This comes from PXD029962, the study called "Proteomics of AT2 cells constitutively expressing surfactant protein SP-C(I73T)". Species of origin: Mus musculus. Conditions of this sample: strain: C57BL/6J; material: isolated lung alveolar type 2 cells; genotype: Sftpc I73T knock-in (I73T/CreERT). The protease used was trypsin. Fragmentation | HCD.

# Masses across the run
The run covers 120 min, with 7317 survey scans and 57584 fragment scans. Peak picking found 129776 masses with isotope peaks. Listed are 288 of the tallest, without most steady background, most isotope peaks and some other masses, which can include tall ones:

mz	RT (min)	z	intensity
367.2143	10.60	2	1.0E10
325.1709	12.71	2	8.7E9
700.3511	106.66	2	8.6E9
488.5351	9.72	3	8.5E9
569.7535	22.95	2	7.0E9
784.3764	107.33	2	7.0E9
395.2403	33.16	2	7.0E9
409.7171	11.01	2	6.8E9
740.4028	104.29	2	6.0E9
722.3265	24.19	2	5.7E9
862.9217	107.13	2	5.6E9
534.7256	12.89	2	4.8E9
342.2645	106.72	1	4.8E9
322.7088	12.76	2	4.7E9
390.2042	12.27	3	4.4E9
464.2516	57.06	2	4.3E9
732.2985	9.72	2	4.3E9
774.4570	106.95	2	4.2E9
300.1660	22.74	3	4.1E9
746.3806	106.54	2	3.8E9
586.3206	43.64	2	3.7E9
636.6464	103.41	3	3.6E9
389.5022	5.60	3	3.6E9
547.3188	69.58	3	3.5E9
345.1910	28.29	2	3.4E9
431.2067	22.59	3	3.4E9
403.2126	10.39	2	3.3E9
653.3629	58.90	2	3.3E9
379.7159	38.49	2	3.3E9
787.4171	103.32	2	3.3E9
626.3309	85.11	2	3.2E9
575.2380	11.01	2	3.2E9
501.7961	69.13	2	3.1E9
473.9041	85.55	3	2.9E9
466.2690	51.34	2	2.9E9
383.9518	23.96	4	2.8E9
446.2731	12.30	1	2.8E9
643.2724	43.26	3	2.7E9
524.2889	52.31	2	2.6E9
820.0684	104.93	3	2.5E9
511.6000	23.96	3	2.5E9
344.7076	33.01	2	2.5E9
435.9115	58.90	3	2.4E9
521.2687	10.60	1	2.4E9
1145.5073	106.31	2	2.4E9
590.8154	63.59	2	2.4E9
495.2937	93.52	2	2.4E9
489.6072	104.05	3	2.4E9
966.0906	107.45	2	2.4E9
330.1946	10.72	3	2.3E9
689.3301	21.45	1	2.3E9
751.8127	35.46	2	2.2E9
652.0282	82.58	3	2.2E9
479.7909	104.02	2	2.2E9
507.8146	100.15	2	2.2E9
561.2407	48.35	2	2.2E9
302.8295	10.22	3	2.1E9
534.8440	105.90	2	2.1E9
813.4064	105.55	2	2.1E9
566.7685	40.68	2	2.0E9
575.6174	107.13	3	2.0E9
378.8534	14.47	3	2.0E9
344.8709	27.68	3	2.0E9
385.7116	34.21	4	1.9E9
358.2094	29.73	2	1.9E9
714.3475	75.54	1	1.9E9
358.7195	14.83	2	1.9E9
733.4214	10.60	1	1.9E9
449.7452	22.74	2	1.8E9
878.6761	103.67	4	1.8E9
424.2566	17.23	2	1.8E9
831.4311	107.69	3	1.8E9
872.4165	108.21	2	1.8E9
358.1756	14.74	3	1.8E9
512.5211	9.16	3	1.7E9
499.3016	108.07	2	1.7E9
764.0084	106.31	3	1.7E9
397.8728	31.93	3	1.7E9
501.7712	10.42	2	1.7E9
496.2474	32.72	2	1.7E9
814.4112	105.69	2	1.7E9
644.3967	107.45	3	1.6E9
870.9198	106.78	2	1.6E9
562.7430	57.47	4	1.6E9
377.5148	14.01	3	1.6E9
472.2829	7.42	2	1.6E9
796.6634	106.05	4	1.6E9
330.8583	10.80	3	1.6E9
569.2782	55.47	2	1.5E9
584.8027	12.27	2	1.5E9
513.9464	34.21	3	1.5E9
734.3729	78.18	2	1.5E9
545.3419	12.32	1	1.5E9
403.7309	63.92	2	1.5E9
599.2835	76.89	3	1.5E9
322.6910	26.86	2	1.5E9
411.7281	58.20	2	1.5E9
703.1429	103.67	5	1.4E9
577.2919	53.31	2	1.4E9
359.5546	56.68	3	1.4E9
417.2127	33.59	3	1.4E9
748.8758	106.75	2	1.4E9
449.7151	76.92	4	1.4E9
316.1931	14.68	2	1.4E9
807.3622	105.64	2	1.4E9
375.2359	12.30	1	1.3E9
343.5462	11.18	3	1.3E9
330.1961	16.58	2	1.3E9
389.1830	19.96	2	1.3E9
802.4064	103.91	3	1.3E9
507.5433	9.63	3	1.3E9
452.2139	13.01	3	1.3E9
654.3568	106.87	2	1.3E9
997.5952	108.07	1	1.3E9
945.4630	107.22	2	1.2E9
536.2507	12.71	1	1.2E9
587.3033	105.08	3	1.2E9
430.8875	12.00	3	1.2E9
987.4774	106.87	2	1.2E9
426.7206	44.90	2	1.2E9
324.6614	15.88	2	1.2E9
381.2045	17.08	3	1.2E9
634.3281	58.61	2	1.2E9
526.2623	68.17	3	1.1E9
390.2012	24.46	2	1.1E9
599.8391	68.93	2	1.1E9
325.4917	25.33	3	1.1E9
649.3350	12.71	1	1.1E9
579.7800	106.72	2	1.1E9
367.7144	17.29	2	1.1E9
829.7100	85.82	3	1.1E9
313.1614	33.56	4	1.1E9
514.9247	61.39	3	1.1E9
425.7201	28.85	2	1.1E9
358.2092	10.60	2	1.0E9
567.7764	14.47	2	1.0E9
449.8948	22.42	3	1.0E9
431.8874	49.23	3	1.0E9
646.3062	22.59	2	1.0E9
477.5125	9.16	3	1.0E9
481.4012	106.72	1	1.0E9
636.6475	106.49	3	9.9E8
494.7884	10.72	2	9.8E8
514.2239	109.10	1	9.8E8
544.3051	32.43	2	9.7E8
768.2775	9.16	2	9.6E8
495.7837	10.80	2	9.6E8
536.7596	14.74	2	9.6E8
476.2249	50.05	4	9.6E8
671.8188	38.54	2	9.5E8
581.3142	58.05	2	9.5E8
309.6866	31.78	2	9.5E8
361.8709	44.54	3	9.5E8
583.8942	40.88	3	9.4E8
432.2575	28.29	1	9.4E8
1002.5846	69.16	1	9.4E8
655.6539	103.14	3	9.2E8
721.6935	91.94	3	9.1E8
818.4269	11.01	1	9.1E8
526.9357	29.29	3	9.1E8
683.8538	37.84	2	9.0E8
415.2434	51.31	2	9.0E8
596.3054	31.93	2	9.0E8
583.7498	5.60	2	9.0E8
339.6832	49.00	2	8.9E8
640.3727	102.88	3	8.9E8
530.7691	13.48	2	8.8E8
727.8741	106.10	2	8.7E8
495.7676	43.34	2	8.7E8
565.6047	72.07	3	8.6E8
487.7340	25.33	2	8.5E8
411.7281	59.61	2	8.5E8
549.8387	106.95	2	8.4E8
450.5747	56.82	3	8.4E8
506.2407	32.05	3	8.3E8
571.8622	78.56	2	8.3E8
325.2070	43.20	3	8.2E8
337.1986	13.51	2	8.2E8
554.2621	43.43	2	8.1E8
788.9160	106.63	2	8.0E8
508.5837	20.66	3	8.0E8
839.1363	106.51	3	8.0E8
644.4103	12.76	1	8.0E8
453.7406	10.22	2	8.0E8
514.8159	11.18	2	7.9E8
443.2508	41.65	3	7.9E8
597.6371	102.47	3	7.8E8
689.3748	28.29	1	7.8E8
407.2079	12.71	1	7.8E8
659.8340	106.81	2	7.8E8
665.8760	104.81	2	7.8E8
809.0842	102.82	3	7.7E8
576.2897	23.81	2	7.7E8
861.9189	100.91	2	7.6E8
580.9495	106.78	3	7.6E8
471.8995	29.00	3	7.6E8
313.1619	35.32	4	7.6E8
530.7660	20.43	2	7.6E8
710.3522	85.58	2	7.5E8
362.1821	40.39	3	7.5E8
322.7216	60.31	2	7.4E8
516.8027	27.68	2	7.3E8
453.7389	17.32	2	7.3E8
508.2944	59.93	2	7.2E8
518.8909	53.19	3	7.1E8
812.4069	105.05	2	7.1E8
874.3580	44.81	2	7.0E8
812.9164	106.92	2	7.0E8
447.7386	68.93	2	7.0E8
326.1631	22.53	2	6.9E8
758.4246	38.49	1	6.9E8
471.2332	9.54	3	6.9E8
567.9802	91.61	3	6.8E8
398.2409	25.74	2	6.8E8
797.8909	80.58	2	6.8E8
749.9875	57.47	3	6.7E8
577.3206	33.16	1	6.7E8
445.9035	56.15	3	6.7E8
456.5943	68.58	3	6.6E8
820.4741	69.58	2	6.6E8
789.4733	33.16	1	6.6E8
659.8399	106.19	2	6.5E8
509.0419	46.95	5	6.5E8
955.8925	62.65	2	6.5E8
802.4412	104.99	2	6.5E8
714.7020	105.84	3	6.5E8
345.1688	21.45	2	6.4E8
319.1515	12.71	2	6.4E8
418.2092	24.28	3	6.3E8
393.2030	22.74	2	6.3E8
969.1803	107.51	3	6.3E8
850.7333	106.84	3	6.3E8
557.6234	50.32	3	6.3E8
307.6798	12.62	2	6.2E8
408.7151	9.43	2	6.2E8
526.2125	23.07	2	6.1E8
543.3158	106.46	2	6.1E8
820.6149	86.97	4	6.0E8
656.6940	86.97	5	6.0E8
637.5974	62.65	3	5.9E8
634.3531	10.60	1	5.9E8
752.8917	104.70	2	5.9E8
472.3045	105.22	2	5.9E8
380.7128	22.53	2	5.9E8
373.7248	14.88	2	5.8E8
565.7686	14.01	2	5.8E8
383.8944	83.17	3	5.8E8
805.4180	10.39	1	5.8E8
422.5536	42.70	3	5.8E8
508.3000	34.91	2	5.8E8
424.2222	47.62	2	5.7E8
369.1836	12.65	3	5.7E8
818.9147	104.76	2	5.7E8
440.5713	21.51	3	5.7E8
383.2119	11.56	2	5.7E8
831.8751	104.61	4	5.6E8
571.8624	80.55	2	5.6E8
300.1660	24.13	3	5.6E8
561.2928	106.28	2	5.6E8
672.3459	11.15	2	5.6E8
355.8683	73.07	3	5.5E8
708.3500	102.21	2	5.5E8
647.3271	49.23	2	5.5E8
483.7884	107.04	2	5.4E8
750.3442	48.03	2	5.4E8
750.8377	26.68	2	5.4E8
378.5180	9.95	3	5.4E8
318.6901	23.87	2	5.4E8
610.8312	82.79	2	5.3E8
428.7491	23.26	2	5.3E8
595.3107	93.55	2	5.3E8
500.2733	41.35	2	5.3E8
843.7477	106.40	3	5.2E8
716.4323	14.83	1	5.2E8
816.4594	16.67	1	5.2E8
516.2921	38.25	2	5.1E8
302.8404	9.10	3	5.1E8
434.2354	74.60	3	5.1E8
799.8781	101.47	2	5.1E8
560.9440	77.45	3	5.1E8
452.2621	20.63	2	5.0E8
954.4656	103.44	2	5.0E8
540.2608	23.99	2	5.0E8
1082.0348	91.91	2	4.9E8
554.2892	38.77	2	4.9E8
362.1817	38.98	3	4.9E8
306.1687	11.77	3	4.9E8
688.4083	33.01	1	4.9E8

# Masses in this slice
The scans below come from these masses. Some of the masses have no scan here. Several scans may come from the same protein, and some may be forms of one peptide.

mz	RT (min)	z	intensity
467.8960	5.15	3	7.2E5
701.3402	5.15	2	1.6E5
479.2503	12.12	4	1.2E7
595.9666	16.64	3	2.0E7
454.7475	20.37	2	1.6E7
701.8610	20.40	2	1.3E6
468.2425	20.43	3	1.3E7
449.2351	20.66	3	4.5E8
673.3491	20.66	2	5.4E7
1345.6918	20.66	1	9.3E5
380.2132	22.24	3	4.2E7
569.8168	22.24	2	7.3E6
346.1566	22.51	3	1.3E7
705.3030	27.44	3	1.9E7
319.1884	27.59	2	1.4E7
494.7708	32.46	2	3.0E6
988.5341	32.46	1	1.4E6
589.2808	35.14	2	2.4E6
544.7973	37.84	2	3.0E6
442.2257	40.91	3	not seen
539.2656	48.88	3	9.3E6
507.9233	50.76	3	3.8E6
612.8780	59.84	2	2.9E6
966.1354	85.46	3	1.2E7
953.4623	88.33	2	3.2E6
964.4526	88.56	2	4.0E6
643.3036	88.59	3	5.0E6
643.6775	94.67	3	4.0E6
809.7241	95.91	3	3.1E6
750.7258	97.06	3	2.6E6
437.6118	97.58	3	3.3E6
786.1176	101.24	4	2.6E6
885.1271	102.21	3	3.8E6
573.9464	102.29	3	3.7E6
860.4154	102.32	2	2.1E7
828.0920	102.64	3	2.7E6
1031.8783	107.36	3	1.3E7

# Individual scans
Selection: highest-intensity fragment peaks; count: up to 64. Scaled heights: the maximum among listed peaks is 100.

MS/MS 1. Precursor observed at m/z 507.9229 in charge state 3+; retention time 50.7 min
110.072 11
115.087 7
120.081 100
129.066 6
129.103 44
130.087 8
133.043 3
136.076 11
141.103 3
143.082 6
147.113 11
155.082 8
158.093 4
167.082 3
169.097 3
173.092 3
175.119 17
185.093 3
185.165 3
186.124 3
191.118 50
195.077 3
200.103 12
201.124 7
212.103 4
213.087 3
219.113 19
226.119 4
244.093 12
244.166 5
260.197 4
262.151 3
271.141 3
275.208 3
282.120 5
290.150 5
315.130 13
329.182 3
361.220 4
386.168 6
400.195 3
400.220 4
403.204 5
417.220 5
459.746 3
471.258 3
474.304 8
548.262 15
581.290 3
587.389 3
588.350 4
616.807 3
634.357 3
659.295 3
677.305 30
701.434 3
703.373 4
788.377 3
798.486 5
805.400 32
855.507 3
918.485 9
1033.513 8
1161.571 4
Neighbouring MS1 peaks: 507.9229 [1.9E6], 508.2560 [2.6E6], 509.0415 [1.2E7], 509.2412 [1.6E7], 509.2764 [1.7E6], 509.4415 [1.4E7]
Fragment assignments:
| m/z | ion |
|---|---|
| 175.12 | y1 |
| 417.22 | y3 |
| 548.26 | y4 |
| 677.31 | y5 |
| 805.40 | y6 |
| 403.20 | y6^2+ |
| 918.49 | y7 |
| 459.75 | y7^2+ |
| 1033.51 | y8 |
| 1161.57 | y10 |
| 581.29 | y10^2+ |
| 616.81 | y11^2+ |
| 219.11 | b2 |
| 290.15 | b3 |
| 158.09 | y1-NH3 |
| 659.30 | y5-H2O |
| 788.38 | y6-NH3 |
| 400.20 | b5-H2O |
| 191.12 | a2 |
| 115.09 | AA-CO internal |
| 129.07 | AG internal |
| 143.08 | AA internal |
| 200.10 | AAG internal |
| 244.09 | GAD internal |
| 271.14 | AAGA internal |
| 315.13 | AGAD internal |
| 120.08 | imm F |
Candidate sequences:
  AFAAGADIKEMQNR (prob. 0.99)

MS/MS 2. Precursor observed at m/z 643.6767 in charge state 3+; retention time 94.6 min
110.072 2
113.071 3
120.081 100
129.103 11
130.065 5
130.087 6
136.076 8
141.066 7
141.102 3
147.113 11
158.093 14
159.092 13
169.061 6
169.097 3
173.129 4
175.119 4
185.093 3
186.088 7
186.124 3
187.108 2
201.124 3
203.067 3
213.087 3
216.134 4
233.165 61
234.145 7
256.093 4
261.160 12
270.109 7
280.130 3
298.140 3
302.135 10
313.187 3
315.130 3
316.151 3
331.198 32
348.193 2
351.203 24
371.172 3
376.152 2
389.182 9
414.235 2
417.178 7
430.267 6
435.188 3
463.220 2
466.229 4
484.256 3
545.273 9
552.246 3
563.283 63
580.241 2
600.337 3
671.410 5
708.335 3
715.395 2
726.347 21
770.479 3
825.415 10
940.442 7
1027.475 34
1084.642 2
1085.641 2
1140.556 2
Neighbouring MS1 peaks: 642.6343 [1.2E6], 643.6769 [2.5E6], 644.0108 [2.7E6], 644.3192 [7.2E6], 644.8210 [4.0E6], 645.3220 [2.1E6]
Fragment assignments:
| m/z | ion |
|---|---|
| 147.11 | y1 |
| 234.15 | y2 |
| 331.20 | y3 |
| 430.27 | y4 |
| 671.41 | y6 |
| 770.48 | y7 |
| 1084.64 | y9 |
| 186.09 | b2 |
| 315.13 | b3 |
| 129.10 | y1-H2O |
| 130.09 | y1-NH3 |
| 216.13 | y2-H2O |
| 313.19 | y3-H2O |
| 169.06 | b2-NH3 |
| 158.09 | a2 |
| 159.09 | imm W |
| 1085.64 | y9 iso1 |
Candidate sequences:
  NAEGTWSVEK(cam)VIQVPSK (prob. 0.65)
  NAEGTWSVE(cam)KVIQVPSK (prob. 0.05)
The peaks do not settle the modification site.

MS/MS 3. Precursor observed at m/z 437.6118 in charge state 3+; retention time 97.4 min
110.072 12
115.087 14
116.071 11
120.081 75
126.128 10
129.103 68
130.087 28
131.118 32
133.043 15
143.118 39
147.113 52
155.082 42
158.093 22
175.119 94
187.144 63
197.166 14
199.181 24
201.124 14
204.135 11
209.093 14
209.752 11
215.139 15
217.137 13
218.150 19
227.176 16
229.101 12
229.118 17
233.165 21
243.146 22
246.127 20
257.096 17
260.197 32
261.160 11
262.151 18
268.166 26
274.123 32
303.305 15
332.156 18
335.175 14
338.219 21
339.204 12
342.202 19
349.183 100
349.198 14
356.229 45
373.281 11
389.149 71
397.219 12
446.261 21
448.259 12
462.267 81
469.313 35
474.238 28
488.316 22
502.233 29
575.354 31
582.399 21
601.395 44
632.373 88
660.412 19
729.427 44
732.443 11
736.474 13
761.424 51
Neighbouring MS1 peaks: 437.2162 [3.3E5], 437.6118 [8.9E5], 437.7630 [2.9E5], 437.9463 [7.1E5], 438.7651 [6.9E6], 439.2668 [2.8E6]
Fragment assignments:
| m/z | ion |
|---|---|
| 175.12 | y1 |
| 262.15 | y2 |
| 349.18 | y3 |
| 462.27 | y4 |
| 575.35 | y5 |
| 632.37 | y6 |
| 729.43 | y7 |
| 243.15 | b2 |
| 356.23 | b3 |
| 469.31 | b4 |
| 582.40 | b5 |
| 736.47 | b7 |
| 158.09 | y1-NH3 |
| 332.16 | y3-NH3 |
| 338.22 | b3-H2O |
| 339.20 | b3-NH3 |
| 268.17 | LPG internal |
Candidate sequences:
  NKLILPGLISSR (prob. 0.99)

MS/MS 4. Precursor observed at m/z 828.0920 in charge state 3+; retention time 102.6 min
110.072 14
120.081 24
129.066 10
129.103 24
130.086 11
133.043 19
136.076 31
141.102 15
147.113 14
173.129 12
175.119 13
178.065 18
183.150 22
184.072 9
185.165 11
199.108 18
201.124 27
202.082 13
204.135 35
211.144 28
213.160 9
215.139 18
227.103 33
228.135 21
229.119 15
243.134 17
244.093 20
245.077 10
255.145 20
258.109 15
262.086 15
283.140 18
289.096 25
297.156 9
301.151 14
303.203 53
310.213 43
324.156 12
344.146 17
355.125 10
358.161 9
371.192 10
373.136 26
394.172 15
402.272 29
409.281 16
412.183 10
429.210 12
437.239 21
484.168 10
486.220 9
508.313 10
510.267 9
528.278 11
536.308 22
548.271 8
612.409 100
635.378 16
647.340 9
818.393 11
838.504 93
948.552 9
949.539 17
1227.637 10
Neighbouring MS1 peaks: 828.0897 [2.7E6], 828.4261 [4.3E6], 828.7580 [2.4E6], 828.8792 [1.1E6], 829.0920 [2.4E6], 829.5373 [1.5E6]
Fragment assignments: -
Candidate sequences: unassigned

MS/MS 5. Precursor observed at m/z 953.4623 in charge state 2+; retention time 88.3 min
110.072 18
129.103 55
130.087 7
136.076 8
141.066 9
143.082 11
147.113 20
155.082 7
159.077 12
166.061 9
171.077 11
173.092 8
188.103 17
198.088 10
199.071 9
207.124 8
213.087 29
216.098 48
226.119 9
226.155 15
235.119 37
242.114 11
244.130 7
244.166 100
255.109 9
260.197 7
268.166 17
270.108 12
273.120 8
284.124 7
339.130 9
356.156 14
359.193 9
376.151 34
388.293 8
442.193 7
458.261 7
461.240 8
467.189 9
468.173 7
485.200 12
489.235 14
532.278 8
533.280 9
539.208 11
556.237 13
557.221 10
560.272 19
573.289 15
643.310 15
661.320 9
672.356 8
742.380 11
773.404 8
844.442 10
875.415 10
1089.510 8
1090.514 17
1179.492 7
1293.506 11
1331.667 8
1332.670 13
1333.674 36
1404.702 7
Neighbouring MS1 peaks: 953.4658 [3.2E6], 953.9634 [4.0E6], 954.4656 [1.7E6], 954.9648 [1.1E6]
Fragment assignments:
| m/z | ion |
|---|---|
| 147.11 | y1 |
| 244.17 | y2 |
| 359.19 | y3 |
| 458.26 | y4 |
| 573.29 | y5 |
| 672.36 | y6 |
| 773.40 | y7 |
| 844.44 | y8 |
| 1332.67 | y12 |
| 216.10 | b2 |
| 273.12 | b3 |
| 129.10 | y1-H2O |
| 130.09 | y1-NH3 |
| 226.16 | y2-H2O |
| 198.09 | b2-H2O |
| 199.07 | b2-NH3 |
| 255.11 | b3-H2O |
| 356.16 | b4-H2O |
| 485.20 | b5-H2O |
| 556.24 | b6-H2O |
| 557.22 | b6-NH3 |
| 188.10 | a2 |
| 284.12 | APD internal |
| 376.15 | PDY internal |
| 489.24 | PDYL internal |
| 560.27 | PDYLA internal |
| 661.32 | PDYLAT internal |
| 136.08 | imm Y |
Candidate sequences:
  NTGTEAPDYLATVDVDPK (prob. 0.99)

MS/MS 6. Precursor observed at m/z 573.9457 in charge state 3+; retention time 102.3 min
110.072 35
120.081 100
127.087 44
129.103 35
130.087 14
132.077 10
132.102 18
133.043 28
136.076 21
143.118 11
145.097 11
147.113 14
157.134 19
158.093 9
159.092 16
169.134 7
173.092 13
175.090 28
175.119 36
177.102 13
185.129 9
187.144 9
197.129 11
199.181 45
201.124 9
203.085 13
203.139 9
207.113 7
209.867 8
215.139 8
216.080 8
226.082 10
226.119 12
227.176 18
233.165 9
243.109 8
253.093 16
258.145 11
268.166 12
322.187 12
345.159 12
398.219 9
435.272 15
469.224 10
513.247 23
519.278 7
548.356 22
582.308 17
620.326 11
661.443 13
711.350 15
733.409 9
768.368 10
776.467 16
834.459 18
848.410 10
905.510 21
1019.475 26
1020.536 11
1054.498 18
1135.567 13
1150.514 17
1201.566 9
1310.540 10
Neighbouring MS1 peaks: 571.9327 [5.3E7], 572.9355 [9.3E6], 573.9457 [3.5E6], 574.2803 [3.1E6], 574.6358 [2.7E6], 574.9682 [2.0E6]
Fragment assignments:
| m/z | ion |
|---|---|
| 132.10 | y1 |
| 203.14 | y2 |
| 398.22 | b3 |
| 513.25 | b4 |
| 768.37 | b7 |
| 1054.50 | b10 |
| 1201.57 | b11 |
| 185.13 | y2-H2O |
| 345.16 | y3-H2O |
| 233.17 | a2 |
| 110.07 | imm H |
| 120.08 | imm F |
| 133.04 | imm C(cam) |
Candidate sequences:
  FLHDPSATQGFVGC(cam)AL (prob. 0.90)

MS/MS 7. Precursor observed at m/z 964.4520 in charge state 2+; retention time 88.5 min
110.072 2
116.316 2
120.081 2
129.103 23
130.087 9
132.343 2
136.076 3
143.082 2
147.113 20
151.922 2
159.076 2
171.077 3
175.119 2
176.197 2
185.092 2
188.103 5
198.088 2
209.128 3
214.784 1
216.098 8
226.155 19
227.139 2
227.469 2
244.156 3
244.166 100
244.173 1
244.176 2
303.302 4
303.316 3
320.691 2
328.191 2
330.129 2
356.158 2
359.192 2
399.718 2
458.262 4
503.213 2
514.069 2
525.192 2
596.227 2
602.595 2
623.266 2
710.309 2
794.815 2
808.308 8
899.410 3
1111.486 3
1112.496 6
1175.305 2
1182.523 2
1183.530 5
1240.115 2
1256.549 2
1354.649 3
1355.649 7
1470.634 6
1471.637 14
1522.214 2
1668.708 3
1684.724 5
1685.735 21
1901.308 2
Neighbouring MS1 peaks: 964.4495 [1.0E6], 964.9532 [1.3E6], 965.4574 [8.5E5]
Against scan 5, the neutral mass is about 21.98 Da heavier. Shared peaks include scan 5's b2, y1, y2, y3 and y4.
Fragment assignments:
| m/z | ion |
|---|---|
| 147.11 | y1 |
| 244.17 | y2 |
| 359.19 | y3 |
| 458.26 | y4 |
| 216.10 | b2 |
| 525.19 | b5 |
| 596.23 | b6 |
| 808.31 | b8 |
| 1256.55 | b12 |
| 1470.63 | b14 |
| 1684.72 | b16 |
| 129.10 | y1-H2O |
| 130.09 | y1-NH3 |
| 226.16 | y2-H2O |
| 227.14 | y2-NH3 |
| 198.09 | b2-H2O |
| 356.16 | b4-H2O |
| 188.10 | a2 |
| 159.08 | TG internal |
| 330.13 | DVD internal |
| 136.08 | imm Y |
Candidate sequences:
  NTGTEAPDYLATVDVDPK plus a sodium ion in place of a proton (+21.982 Da), site not determined (prob. 0.90)

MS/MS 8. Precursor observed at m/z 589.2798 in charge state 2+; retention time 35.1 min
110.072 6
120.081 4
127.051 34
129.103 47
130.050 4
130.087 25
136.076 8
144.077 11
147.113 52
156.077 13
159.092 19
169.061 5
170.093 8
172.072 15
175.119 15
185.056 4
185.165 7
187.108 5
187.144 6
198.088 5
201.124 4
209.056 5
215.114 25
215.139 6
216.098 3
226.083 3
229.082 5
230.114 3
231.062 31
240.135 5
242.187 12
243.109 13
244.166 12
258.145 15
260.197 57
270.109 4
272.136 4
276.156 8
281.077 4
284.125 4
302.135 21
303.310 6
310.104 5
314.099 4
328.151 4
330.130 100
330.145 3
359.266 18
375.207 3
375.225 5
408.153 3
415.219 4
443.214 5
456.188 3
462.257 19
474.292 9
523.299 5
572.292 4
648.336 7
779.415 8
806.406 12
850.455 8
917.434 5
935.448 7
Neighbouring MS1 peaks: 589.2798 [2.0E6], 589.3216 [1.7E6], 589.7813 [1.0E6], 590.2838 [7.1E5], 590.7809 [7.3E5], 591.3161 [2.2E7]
Fragment assignments:
| m/z | ion |
|---|---|
| 147.11 | y1 |
| 276.16 | y2 |
| 375.23 | y3 |
| 462.26 | y4 |
| 648.34 | y5 |
| 806.41 | y7 |
| 935.45 | y8 |
| 172.07 | b1 |
| 243.11 | b2 |
| 129.10 | y1-H2O |
| 130.09 | y1-NH3 |
| 258.15 | y2-H2O |
| 917.43 | y8-H2O |
| 226.08 | b2-NH3 |
| 144.08 | a1 |
| 215.11 | a2 |
| 159.09 | imm W |
Candidate sequences:
  (cam)-NAEGTWSVEK (prob. 0.90)

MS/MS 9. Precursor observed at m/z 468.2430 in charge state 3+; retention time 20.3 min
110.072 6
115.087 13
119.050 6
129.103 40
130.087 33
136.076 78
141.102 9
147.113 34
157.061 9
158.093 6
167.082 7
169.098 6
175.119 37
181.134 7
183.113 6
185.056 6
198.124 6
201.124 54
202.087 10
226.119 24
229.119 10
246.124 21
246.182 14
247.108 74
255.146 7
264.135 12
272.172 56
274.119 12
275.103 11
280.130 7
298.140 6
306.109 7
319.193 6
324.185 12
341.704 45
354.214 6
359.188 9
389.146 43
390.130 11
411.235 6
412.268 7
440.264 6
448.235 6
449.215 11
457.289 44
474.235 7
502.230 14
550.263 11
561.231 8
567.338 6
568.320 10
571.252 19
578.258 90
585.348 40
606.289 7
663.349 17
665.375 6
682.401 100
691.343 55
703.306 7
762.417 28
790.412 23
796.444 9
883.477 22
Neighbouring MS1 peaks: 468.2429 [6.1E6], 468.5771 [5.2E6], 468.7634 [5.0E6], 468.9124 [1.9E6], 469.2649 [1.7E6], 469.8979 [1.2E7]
Fragment assignments:
| m/z | ion |
|---|---|
| 175.12 | y1 |
| 272.17 | y2 |
| 457.29 | y3 |
| 585.35 | y4 |
| 682.40 | y5 |
| 341.70 | y5^2+ |
| 796.44 | y6 |
| 883.48 | y7 |
| 158.09 | y1-NH3 |
| 255.15 | y2-NH3 |
| 440.26 | y3-NH3 |
| 567.34 | y4-H2O |
| 568.32 | y4-NH3 |
| 665.38 | y5-NH3 |
| 274.12 | b2-H2O |
| 275.10 | b2-NH3 |
| 389.15 | b3-H2O |
| 390.13 | b3-NH3 |
| 502.23 | b4-H2O |
| 703.31 | b6-H2O |
| 606.29 | b10-NH3^2+ |
| 264.14 | a2 |
| 183.11 | IS-H2O internal |
| 198.12 | PQ-CO internal |
| 201.12 | IS internal |
| 226.12 | PQ internal |
| 229.12 | DI internal |
| 411.24 | PQK(cam) internal |
| 136.08 | imm Y |
Candidate sequences:
  QYDISNPQK(cam)PR (prob. 0.90)

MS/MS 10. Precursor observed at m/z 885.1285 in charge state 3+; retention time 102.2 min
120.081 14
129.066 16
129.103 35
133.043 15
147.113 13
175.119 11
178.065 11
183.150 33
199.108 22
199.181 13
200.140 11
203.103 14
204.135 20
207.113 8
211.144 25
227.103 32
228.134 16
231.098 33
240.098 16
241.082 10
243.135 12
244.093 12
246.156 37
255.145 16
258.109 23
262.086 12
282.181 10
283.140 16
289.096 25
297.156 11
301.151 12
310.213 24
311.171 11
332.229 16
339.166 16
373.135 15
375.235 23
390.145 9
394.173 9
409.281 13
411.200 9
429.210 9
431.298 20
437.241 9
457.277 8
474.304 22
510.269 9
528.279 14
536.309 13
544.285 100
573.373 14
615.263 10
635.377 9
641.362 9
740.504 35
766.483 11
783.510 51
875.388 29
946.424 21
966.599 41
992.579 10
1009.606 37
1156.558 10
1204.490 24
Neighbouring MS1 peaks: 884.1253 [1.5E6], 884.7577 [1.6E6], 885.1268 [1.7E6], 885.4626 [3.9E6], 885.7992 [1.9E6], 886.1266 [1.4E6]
Fragment assignments:
| m/z | ion |
|---|---|
| 147.11 | y1 |
| 204.14 | y2 |
| 375.24 | y3 |
| 474.30 | y4 |
| 573.37 | y5 |
| 783.51 | y7 |
| 1009.61 | y9 |
| 301.15 | b4 |
| 429.21 | b5 |
| 528.28 | b6 |
| 641.36 | b7 |
| 129.10 | y1-H2O |
| 457.28 | y4-NH3 |
| 766.48 | y7-NH3 |
| 992.58 | y9-NH3 |
| 283.14 | b4-H2O |
| 411.20 | b5-H2O |
| 510.27 | b6-H2O |
| 310.21 | PLV internal |
| 373.14 | EDQ internal |
| 390.15 | TC(cam)Q internal |
| 409.28 | PLVV internal |
| 437.24 | PEPL internal |
| 536.31 | PEPLV internal |
| 635.38 | PEPLVV internal |
| 133.04 | imm C(cam) |
Candidate sequences:
  GGSVQVLEDQELTC(cam)QPEPLVVK(carb)GK (prob. 0.40)

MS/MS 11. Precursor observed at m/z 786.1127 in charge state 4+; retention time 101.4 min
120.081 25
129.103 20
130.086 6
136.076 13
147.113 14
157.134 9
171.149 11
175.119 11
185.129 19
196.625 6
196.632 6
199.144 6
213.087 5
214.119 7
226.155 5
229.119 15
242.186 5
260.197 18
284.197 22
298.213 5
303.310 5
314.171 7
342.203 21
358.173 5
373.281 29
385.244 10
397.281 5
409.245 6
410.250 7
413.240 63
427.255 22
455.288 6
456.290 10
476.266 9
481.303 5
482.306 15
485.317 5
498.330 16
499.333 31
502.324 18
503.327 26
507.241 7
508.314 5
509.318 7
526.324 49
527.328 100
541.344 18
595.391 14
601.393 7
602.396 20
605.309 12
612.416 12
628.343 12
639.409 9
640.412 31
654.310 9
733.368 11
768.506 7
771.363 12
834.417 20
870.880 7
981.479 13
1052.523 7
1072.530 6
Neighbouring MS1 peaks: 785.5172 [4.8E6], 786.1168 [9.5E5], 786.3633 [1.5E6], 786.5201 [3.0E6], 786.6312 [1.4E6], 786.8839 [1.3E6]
Fragment assignments:
| m/z | ion |
|---|---|
| 147.11 | y1 |
| 358.17 | y4 |
| 771.36 | y8 |
| 1072.53 | y11 |
| 870.88 | b16^2+ |
| 129.10 | y1-H2O |
| 130.09 | y1-NH3 |
Candidate sequences:
  C(cam)NVSSLHTSHC(cam)LASGEVMVSTLGDLQGN(-nh3)GK (prob. 0.35)

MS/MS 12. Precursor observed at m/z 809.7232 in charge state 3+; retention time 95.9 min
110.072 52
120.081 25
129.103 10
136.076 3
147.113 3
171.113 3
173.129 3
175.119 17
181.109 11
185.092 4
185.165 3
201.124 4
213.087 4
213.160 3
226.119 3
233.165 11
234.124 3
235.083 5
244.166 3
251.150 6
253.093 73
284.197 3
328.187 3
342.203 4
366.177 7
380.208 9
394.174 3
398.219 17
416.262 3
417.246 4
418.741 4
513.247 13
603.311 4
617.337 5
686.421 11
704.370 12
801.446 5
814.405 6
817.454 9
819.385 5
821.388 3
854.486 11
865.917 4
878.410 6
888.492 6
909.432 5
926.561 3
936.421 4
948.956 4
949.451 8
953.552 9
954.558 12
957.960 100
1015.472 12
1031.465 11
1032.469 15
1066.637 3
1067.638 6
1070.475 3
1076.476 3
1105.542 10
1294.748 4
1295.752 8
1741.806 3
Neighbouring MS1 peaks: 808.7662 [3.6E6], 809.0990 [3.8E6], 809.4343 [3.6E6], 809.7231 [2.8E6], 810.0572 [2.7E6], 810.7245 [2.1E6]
Fragment assignments: -
Candidate sequences: none found

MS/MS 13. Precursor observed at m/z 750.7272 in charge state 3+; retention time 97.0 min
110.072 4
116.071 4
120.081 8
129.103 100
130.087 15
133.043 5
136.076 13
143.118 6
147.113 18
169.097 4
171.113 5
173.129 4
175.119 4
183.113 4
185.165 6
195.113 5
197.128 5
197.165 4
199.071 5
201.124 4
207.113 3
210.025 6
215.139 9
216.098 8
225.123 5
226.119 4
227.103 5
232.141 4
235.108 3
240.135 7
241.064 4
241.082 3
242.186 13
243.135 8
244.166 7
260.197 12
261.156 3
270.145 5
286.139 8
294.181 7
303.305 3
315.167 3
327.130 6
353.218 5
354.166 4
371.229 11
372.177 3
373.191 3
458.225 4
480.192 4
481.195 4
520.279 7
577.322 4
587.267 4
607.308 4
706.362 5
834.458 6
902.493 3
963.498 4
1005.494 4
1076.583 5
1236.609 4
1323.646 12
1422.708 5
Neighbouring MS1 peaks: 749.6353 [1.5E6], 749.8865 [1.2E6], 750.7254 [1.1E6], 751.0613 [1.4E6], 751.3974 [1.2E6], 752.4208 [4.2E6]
Fragment assignments:
| m/z | ion |
|---|---|
| 147.11 | y1 |
| 260.20 | y2 |
| 577.32 | y5 |
| 706.36 | y6 |
| 834.46 | y7 |
| 963.50 | y8 |
| 1076.58 | y9 |
| 1236.61 | y10 |
| 1323.65 | y11 |
| 1422.71 | y12 |
| 242.19 | b2 |
| 371.23 | b3 |
| 129.10 | y1-H2O |
| 130.09 | y1-NH3 |
| 353.22 | b3-H2O |
| 315.17 | SQV internal |
| 354.17 | ELE-H2O internal |
| 372.18 | ELE internal |
| 458.23 | LESQ internal |
| 133.04 | imm C(cam) |
Candidate sequences:
  LKELESQVSC(cam)LEKETSELK (prob. 0.99)

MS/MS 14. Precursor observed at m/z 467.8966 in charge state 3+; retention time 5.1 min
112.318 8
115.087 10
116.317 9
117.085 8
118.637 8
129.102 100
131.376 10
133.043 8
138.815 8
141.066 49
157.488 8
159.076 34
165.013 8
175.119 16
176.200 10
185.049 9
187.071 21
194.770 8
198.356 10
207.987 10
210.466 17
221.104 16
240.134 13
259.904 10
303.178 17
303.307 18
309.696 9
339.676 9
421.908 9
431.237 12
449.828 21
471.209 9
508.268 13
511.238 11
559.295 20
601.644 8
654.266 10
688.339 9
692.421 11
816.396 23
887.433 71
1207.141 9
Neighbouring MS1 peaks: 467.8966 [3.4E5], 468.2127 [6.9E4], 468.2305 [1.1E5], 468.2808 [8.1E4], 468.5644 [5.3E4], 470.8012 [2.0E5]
Fragment assignments:
| m/z | ion |
|---|---|
| 175.12 | y1 |
| 303.18 | y2 |
| 431.24 | y3 |
| 559.30 | y4 |
| 688.34 | y5 |
| 816.40 | y6 |
| 887.43 | y7 |
| 508.27 | y8^2+ |
| 187.07 | b2 |
| 159.08 | a2 |
Candidate sequences:
  ADAEKAQEQQQR (prob. 0.99)

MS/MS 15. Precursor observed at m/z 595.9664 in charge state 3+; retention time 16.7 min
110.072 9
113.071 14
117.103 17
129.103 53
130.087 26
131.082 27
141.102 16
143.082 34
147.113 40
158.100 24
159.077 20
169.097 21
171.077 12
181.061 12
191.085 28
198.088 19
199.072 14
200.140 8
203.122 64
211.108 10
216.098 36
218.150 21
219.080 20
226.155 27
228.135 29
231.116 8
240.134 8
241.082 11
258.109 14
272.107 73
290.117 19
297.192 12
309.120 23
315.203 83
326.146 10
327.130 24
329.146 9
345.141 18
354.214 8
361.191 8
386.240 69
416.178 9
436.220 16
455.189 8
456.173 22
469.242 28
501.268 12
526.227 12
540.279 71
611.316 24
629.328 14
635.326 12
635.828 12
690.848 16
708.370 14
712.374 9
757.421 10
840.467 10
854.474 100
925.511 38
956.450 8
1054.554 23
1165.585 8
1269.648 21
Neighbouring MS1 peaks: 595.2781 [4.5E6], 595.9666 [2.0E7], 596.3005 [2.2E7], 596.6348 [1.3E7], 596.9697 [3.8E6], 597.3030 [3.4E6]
Fragment assignments:
| m/z | ion |
|---|---|
| 147.11 | y1 |
| 218.15 | y2 |
| 315.20 | y3 |
| 386.24 | y4 |
| 501.27 | y5 |
| 629.33 | y6 |
| 757.42 | y7 |
| 854.47 | y8 |
| 925.51 | y9 |
| 1054.55 | y10 |
| 1269.65 | y12 |
| 635.33 | y12^2+ |
| 159.08 | b2 |
| 290.12 | b3 |
| 129.10 | y1-H2O |
| 130.09 | y1-NH3 |
| 200.14 | y2-H2O |
| 297.19 | y3-H2O |
| 611.32 | y6-H2O |
| 1165.59 | y11-NH3 |
| 690.85 | y13-NH3^2+ |
| 272.11 | b3-H2O |
| 131.08 | a2 |
| 141.10 | AP-CO internal |
| 169.10 | AP internal |
| 191.09 | SM-CO internal |
| 198.09 | QS-H2O internal |
| 203.12 | MV-CO internal |
| 216.10 | QS internal |
| 219.08 | SM internal |
| 226.16 | PK internal |
| 228.14 | VQ internal |
| 231.12 | MV internal |
| 240.13 | APA internal |
| 258.11 | QE internal |
| 327.13 | SQE-H2O internal |
| 329.15 | QEA internal |
| 345.14 | SQE internal |
| 354.21 | PKQ internal |
| 416.18 | SQEA internal |
| 469.24 | PKQD internal |
| 540.28 | PKQDA internal |
| 635.83 | y12^2+ iso1 |
Candidate sequences:
  ASMVQSQEAPKQDAPAK (prob. 0.99)

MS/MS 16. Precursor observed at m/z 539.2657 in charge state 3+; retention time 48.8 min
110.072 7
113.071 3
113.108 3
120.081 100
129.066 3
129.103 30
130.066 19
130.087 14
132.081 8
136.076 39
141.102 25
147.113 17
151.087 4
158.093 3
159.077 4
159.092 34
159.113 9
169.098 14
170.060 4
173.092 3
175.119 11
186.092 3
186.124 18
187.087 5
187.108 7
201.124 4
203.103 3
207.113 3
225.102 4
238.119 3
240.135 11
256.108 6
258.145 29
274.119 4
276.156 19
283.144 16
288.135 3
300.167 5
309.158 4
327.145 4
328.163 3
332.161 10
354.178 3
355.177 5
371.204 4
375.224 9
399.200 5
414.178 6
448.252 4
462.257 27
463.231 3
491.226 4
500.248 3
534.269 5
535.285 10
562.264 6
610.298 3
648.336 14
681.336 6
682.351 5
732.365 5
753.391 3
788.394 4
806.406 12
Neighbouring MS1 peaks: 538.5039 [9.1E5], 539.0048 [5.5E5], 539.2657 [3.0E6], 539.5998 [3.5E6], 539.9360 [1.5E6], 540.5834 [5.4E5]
Fragment assignments:
| m/z | ion |
|---|---|
| 147.11 | y1 |
| 276.16 | y2 |
| 375.22 | y3 |
| 462.26 | y4 |
| 648.34 | y5 |
| 806.41 | y7 |
| 610.30 | b4 |
| 681.34 | b5 |
| 129.10 | y1-H2O |
| 130.09 | y1-NH3 |
| 258.15 | y2-H2O |
| 732.37 | y6-NH3 |
| 788.39 | y7-H2O |
| 159.08 | GT internal |
| 159.11 | SV-CO internal |
| 169.10 | SV-H2O internal |
| 187.11 | SV internal |
| 256.11 | WS-H2O internal |
| 274.12 | WS internal |
| 288.14 | TW internal |
| 120.08 | imm F |
| 136.08 | imm Y |
| 159.09 | imm W |
Candidate sequences:
  (cam)-FYKNAEGTWSVEK (prob. 0.40)
  FYK(cam)NAEGTWSVEK (prob. 0.30)
The peaks do not settle the modification site.

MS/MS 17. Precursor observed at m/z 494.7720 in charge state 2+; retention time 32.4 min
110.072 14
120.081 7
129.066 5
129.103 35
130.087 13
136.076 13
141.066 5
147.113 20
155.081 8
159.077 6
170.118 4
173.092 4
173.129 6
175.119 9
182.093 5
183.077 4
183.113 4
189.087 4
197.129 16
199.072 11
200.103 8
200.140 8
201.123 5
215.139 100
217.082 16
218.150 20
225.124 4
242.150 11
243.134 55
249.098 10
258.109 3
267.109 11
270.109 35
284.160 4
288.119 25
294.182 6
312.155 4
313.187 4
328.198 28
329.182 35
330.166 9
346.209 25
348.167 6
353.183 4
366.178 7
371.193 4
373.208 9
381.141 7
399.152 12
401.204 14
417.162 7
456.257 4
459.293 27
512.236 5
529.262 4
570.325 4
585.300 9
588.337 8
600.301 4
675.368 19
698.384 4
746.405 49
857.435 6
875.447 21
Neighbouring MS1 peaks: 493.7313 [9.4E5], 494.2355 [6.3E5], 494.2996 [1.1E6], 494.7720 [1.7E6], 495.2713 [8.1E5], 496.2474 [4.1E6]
Fragment assignments:
| m/z | ion |
|---|---|
| 147.11 | y1 |
| 218.15 | y2 |
| 346.21 | y3 |
| 459.29 | y4 |
| 588.34 | y5 |
| 675.37 | y6 |
| 746.41 | y7 |
| 875.45 | y8 |
| 243.13 | b2 |
| 401.20 | b4 |
| 129.10 | y1-H2O |
| 130.09 | y1-NH3 |
| 200.14 | y2-H2O |
| 201.12 | y2-NH3 |
| 328.20 | y3-H2O |
| 329.18 | y3-NH3 |
| 570.33 | y5-H2O |
| 857.44 | y8-H2O |
| 225.12 | b2-H2O |
| 512.24 | b5-H2O |
| 215.14 | a2 |
| 373.21 | a4 |
| 141.07 | AS-H2O internal |
| 159.08 | AS internal |
| 189.09 | SE-CO internal |
| 199.07 | SE-H2O internal |
| 200.10 | QA internal |
| 217.08 | SE internal |
| 242.15 | IQ internal |
| 270.11 | EAS-H2O internal |
| 288.12 | EAS internal |
| 312.16 | SEI-H2O internal |
| 313.19 | IQA internal |
| 330.17 | SEI internal |
| 353.18 | EIQ-H2O internal |
| 371.19 | EIQ internal |
| 417.16 | EASE internal |
Candidate sequences:
  IEASEIQAK (prob. 0.99)

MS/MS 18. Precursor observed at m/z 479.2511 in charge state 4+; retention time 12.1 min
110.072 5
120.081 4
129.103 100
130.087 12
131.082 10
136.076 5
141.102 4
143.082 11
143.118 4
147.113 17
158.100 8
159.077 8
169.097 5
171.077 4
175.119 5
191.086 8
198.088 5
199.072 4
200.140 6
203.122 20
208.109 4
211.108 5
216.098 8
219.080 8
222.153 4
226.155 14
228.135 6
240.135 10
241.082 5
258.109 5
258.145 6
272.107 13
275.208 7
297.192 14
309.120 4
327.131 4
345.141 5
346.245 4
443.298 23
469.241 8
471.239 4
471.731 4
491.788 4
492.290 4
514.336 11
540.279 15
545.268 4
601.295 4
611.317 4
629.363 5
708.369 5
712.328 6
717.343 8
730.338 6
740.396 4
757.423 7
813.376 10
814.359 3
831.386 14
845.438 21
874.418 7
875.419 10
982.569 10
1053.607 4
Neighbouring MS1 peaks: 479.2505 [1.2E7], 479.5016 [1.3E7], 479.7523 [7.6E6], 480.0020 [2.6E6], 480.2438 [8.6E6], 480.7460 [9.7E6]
Relative to scan 15, this peptide measures about 128.10 Da heavier. Recurring here: scan 15's b2 and y1. Shifted by that mass: that scan's y2 to 346.25 (y3 here), y3 to 443.30 (y4 here), y4 to 514.34 (y5 here), y5 to 629.36 (y6 here), y6 to 757.42 (y7 here).
Fragment assignments:
| m/z | ion |
|---|---|
| 147.11 | y1 |
| 275.21 | y2 |
| 346.25 | y3 |
| 443.30 | y4 |
| 222.15 | y4^2+ |
| 514.34 | y5 |
| 629.36 | y6 |
| 757.42 | y7 |
| 982.57 | y9 |
| 491.79 | y9^2+ |
| 1053.61 | y10 |
| 159.08 | b2 |
| 129.10 | y1-H2O |
| 130.09 | y1-NH3 |
| 740.40 | y7-NH3 |
| 272.11 | b3-H2O |
| 131.08 | a2 |
| 240.14 | APA internal |
| 297.19 | APK internal |
| 327.13 | SQE-H2O internal |
| 345.14 | SQE internal |
| 469.24 | PKQD internal |
| 540.28 | PKQDA internal |
| 492.29 | y9^2+ iso1 |
Candidate sequences:
  ASMVQSQEAPKQDAPAKK (prob. 0.99)

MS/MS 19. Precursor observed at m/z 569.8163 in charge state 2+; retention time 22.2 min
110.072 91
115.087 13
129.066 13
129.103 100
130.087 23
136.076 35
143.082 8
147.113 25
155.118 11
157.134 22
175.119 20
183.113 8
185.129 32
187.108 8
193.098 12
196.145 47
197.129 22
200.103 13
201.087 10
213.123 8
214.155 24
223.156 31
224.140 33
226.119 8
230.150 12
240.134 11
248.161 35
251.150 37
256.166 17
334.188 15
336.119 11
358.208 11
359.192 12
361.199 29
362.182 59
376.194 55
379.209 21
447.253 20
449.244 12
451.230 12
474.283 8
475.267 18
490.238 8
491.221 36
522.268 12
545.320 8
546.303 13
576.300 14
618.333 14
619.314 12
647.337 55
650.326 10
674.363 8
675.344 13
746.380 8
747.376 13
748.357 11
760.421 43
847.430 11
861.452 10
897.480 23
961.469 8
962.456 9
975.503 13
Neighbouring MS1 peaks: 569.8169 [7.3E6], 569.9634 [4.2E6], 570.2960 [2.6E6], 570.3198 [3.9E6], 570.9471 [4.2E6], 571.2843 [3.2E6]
Fragment assignments:
| m/z | ion |
|---|---|
| 147.11 | y1 |
| 248.16 | y2 |
| 447.25 | y4 |
| 576.30 | y5 |
| 647.34 | y6 |
| 760.42 | y7 |
| 897.48 | y8 |
| 449.24 | y8^2+ |
| 379.21 | b3 |
| 129.10 | y1-H2O |
| 130.09 | y1-NH3 |
| 230.15 | y2-H2O |
| 358.21 | y3-H2O |
| 359.19 | y3-NH3 |
| 224.14 | b2-H2O |
| 361.20 | b3-H2O |
| 362.18 | b3-NH3 |
| 474.28 | b4-H2O |
| 475.27 | b4-NH3 |
| 545.32 | b5-H2O |
| 546.30 | b5-NH3 |
| 674.36 | b6-H2O |
| 675.34 | b6-NH3 |
| 746.38 | b7-NH3 |
| 214.16 | a2 |
| 157.13 | LA-CO internal |
| 185.13 | LA internal |
| 200.10 | AQ internal |
| 201.09 | AE internal |
| 223.16 | LH-CO internal |
| 251.15 | LH internal |
| 451.23 | HLAE internal |
| 110.07 | imm H |
Candidate sequences:
  QLHLAEAQTK (prob. 0.99)

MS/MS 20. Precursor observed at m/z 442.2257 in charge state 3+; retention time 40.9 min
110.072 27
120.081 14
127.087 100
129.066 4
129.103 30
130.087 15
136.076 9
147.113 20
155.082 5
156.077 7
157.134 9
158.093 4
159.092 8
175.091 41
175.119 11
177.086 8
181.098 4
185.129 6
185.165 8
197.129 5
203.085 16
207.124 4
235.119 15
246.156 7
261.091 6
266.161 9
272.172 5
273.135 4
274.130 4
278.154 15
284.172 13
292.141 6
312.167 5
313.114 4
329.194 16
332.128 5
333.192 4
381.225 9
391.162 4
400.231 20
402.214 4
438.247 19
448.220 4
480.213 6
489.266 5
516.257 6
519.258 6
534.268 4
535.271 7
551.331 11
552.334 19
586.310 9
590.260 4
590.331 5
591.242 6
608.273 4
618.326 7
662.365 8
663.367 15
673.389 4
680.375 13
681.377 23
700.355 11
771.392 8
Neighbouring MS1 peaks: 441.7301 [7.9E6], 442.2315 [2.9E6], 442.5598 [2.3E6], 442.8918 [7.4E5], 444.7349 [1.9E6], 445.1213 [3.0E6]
Fragment assignments:
| m/z | ion |
|---|---|
| 147.11 | y1 |
| 278.15 | y2 |
| 480.21 | y4 |
| 608.27 | y5 |
| 333.19 | b3 |
| 448.22 | b4 |
| 519.26 | b5 |
| 618.33 | b6 |
| 129.10 | y1-H2O |
| 130.09 | y1-NH3 |
| 590.26 | y5-H2O |
| 591.24 | y5-NH3 |
| 158.09 | b3-H2O^2+ |
| 590.33 | a6 |
| 120.08 | imm F |
Candidate sequences:
  KFGDAVVQSDMK (prob. 0.99)

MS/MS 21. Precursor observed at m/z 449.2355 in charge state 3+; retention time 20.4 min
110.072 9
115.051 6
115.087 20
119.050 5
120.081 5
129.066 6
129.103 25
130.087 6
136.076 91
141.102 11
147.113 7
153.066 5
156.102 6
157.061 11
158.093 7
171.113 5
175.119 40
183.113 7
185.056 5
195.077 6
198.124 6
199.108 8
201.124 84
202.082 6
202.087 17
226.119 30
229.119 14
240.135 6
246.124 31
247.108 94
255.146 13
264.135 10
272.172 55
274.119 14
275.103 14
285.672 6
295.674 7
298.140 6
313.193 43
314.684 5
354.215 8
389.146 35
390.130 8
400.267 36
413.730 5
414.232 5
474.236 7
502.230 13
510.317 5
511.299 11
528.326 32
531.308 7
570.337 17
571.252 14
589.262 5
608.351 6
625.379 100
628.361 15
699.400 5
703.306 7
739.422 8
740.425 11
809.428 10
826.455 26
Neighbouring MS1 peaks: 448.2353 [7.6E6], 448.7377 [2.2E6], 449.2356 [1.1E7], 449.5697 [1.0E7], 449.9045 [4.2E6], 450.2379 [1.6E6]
Compared with scan 9, this peptide measures about 57.02 Da lighter. The peaks in common include that scan's y1 and y2. Shifted by that mass, divided by the ion's charge: scan 9's y3 to 400.27, y4 to 528.33, y5 to 625.38, y5^2+ to 313.19, y6 to 739.42.
Fragment assignments:
| m/z | ion |
|---|---|
| 175.12 | y1 |
| 272.17 | y2 |
| 400.27 | y3 |
| 528.33 | y4 |
| 625.38 | y5 |
| 313.19 | y5^2+ |
| 739.42 | y6 |
| 826.46 | y7 |
| 413.73 | y7^2+ |
| 158.09 | y1-NH3 |
| 255.15 | y2-NH3 |
| 510.32 | y4-H2O |
| 511.30 | y4-NH3 |
| 608.35 | y5-NH3 |
| 809.43 | y7-NH3 |
| 274.12 | b2-H2O |
| 275.10 | b2-NH3 |
| 389.15 | b3-H2O |
| 390.13 | b3-NH3 |
| 502.23 | b4-H2O |
| 589.26 | b5-H2O |
| 703.31 | b6-H2O |
| 264.14 | a2 |
| 183.11 | IS-H2O internal |
| 198.12 | PQ-CO internal |
| 201.12 | IS internal |
| 202.08 | SN internal |
| 226.12 | PQ internal |
| 229.12 | DI internal |
| 354.22 | PQK internal |
| 136.08 | imm Y |
| 414.23 | y7^2+ iso1 |
Candidate sequences:
  QYDISNPQKPR (prob. 0.99)

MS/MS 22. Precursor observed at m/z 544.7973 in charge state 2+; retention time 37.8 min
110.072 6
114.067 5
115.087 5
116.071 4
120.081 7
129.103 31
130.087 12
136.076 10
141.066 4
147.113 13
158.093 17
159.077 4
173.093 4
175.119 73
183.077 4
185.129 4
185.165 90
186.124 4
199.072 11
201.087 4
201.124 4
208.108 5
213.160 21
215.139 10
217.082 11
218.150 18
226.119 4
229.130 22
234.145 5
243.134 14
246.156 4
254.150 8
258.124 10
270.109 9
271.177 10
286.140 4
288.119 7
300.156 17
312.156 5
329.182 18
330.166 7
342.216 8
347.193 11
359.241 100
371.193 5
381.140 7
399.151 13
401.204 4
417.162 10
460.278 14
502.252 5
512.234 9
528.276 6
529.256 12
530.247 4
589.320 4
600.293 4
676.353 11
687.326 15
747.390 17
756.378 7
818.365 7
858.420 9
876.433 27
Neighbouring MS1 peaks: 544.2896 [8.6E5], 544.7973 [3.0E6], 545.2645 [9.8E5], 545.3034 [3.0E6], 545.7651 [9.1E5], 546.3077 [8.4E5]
Fragment assignments:
| m/z | ion |
|---|---|
| 147.11 | y1 |
| 218.15 | y2 |
| 347.19 | y3 |
| 460.28 | y4 |
| 589.32 | y5 |
| 676.35 | y6 |
| 747.39 | y7 |
| 876.43 | y8 |
| 213.16 | b2 |
| 129.10 | y1-H2O |
| 130.09 | y1-NH3 |
| 201.12 | y2-NH3 |
| 329.18 | y3-H2O |
| 330.17 | y3-NH3 |
| 858.42 | y8-H2O |
| 185.17 | a2 |
| 270.11 | EAS-H2O internal |
| 288.12 | EAS internal |
| 401.20 | IEAS internal |
| 417.16 | EASE internal |
Candidate sequences:
  VIEASEIQ(deam)AK (prob. 0.99)

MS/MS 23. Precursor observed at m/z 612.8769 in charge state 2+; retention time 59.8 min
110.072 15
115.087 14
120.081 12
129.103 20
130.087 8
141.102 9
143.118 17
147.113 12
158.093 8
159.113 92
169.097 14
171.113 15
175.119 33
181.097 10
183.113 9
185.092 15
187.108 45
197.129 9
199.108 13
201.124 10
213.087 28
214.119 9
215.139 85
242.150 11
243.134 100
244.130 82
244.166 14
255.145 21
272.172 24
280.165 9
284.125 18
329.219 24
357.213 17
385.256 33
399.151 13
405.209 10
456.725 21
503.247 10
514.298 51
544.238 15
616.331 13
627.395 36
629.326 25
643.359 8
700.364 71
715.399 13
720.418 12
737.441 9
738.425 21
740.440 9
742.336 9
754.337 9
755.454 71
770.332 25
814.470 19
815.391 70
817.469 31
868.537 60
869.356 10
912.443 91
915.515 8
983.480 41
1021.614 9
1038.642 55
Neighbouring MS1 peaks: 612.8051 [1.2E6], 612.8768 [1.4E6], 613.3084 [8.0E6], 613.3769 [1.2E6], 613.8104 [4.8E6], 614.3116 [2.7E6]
Fragment assignments:
| m/z | ion |
|---|---|
| 147.11 | y1 |
| 244.17 | y2 |
| 627.40 | y5 |
| 755.45 | y6 |
| 868.54 | y7 |
| 1038.64 | y9 |
| 187.11 | b2 |
| 244.13 | b3 |
| 357.21 | b4 |
| 129.10 | y1-H2O |
| 130.09 | y1-NH3 |
| 738.43 | y6-NH3 |
| 1021.61 | y9-NH3 |
| 169.10 | b2-H2O |
| 159.11 | a2 |
| 329.22 | a4 |
Candidate sequences:
  SVGLIQLNRPK (prob. 0.99)

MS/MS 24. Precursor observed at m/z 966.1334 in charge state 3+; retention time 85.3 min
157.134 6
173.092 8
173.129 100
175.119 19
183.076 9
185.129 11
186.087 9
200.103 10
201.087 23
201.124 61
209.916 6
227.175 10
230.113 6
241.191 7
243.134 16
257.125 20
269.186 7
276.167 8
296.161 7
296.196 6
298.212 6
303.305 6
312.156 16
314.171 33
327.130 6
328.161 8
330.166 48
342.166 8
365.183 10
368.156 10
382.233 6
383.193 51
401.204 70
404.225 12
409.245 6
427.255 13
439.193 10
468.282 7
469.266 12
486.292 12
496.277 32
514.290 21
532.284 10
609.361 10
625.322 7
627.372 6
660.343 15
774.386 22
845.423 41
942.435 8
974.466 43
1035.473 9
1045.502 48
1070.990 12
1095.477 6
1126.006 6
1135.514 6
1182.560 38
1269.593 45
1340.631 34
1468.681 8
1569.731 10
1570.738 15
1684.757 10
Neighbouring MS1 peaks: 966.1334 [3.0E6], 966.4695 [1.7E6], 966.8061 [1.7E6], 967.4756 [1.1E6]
Fragment assignments:
| m/z | ion |
|---|---|
| 175.12 | y1 |
| 276.17 | y2 |
| 404.23 | y3 |
| 532.28 | y4 |
| 660.34 | y5 |
| 774.39 | y6 |
| 845.42 | y7 |
| 974.47 | y8 |
| 1045.50 | y9 |
| 1182.56 | y10 |
| 1269.59 | y11 |
| 1340.63 | y12 |
| 1468.68 | y13 |
| 1569.73 | y14 |
| 1684.76 | y15 |
| 942.44 | y17^2+ |
| 1035.47 | y19^2+ |
| 1070.99 | y20^2+ |
| 1135.51 | y21^2+ |
| 201.12 | b2 |
| 330.17 | b3 |
| 401.20 | b4 |
| 514.29 | b5 |
| 627.37 | b6 |
| 312.16 | b3-H2O |
| 383.19 | b4-H2O |
| 496.28 | b5-H2O |
| 609.36 | b6-H2O |
| 173.13 | a2 |
| 486.29 | a5 |
| 157.13 | AL-CO internal |
| 173.09 | EA-CO internal |
| 183.08 | EA-H2O internal |
| 185.13 | AL internal |
| 186.09 | AN internal |
| 200.10 | AQ internal |
| 201.09 | EA internal |
| 227.18 | LL internal |
| 230.11 | TQ internal |
| 243.13 | IE internal |
| 257.13 | QQ internal |
| 296.16 | IEA-H2O internal |
| 298.21 | ALL internal |
| 314.17 | IEA internal |
| 427.26 | IEAL internal |
| 1570.74 | y14 iso1 |
Candidate sequences:
  SIEALLEAGQ(deam)AQDTQASHAEANQQQTR (prob. 0.90)
  SIEALLEAGQAQ(deam)DTQASHAEANQQQTR (prob. 0.05)
The peaks do not settle the modification site.

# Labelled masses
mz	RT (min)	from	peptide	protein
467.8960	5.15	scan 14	ADAEKAQEQQQR	Rrbp1
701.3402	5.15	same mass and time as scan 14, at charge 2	ADAEKAQEQQQR	Rrbp1
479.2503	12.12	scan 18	ASMVQSQEAPKQDAPAKK	Rrbp1
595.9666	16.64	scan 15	ASMVQSQEAPKQDAPAK	Rrbp1
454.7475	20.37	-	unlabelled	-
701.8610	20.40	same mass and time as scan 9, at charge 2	QYDISNPQK(cam)PR	Selenbp1 (or a close relative)
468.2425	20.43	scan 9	QYDISNPQK(cam)PR	Selenbp1 (or a close relative)
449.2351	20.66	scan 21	QYDISNPQKPR	Selenbp1 (or a close relative)
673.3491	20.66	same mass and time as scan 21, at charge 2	QYDISNPQKPR	Selenbp1 (or a close relative)
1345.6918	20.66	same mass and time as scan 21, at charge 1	QYDISNPQKPR	Selenbp1 (or a close relative)
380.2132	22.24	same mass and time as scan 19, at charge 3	QLHLAEAQTK	Rrbp1
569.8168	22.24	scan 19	QLHLAEAQTK	Rrbp1
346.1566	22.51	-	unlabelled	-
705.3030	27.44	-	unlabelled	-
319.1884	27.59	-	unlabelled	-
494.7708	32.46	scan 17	IEASEIQAK	Selenbp1 (or a close relative)
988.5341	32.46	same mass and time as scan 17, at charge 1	IEASEIQAK	Selenbp1 (or a close relative)
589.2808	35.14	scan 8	(cam)-NAEGTWSVEK	Selenbp1
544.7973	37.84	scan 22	VIEASEIQ(deam)AK	Selenbp1 (or a close relative)
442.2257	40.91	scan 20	KFGDAVVQSDMK	Hspa1a (or a close relative)
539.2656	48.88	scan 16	(cam)-FYKNAEGTWSVEK (only a guess)	Selenbp1, if the peptide is right
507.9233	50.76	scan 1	AFAAGADIKEMQNR	Echs1
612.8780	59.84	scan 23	SVGLIQLNRPK	Echs1
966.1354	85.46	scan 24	SIEALLEAGQ(deam)AQDTQASHAEANQQQTR (site uncertain)	Rrbp1
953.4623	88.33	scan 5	NTGTEAPDYLATVDVDPK	Selenbp1 (or a close relative)
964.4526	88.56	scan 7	NTGTEAPDYLATVDVDPK with a sodium ion in place of a proton (+21.982 Da); the site is not settled	Selenbp1 (or a close relative)
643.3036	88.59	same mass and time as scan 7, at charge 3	NTGTEAPDYLATVDVDPK, carrying a sodium ion in place of a proton (+21.982 Da) at an undetermined site	Selenbp1 (or a close relative)
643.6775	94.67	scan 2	NAEGTWSVEK(cam)VIQVPSK (uncertain)	Selenbp1, if the peptide is right
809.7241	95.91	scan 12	unlabelled	-
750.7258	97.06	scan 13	LKELESQVSC(cam)LEKETSELK	Rrbp1
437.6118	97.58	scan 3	NKLILPGLISSR	Selenbp1 (or a close relative)
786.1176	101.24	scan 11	C(cam)NVSSLHTSHC(cam)LASGEVMVSTLGDLQGN(-nh3)GK (only a guess)	Selenbp1, if the peptide is right
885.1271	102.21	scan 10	GGSVQVLEDQELTC(cam)QPEPLVVK(carb)GK (only a guess)	Selenbp1 (or a close relative), if the peptide is right
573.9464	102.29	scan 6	FLHDPSATQGFVGC(cam)AL	Selenbp1 (or a close relative)
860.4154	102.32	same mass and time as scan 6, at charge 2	FLHDPSATQGFVGC(cam)AL	Selenbp1 (or a close relative)
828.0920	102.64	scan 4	unlabelled	-
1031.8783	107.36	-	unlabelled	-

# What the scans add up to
- Scans 1 and 23: 2 peptides of Enoyl-CoA hydratase, mitochondrial (Echs1, Q8BH95). These scans cover residues 46-56 and 93-106 of its 290 residues.
- Scans 3, 5, 6, 7, 8, 9, 17, 21 and 22: 7 peptides of Methanethiol oxidase (Selenbp1, P17563). These scans cover residues 35-52, 92-103, 121-130, 255-270, 280-289 and 334-344 of its 472 residues. 6 of the peptides could also come from a close relative. Scans 2, 10, 11 and 16 may belong here too.
- Scans 13, 14, 15, 18, 19 and 24: 6 peptides of Ribosome-binding protein 1 (Rrbp1, Q99PL5). These scans cover residues 813-830, 1106-1117, 1162-1207 and 1255-1264 of its 1605 residues.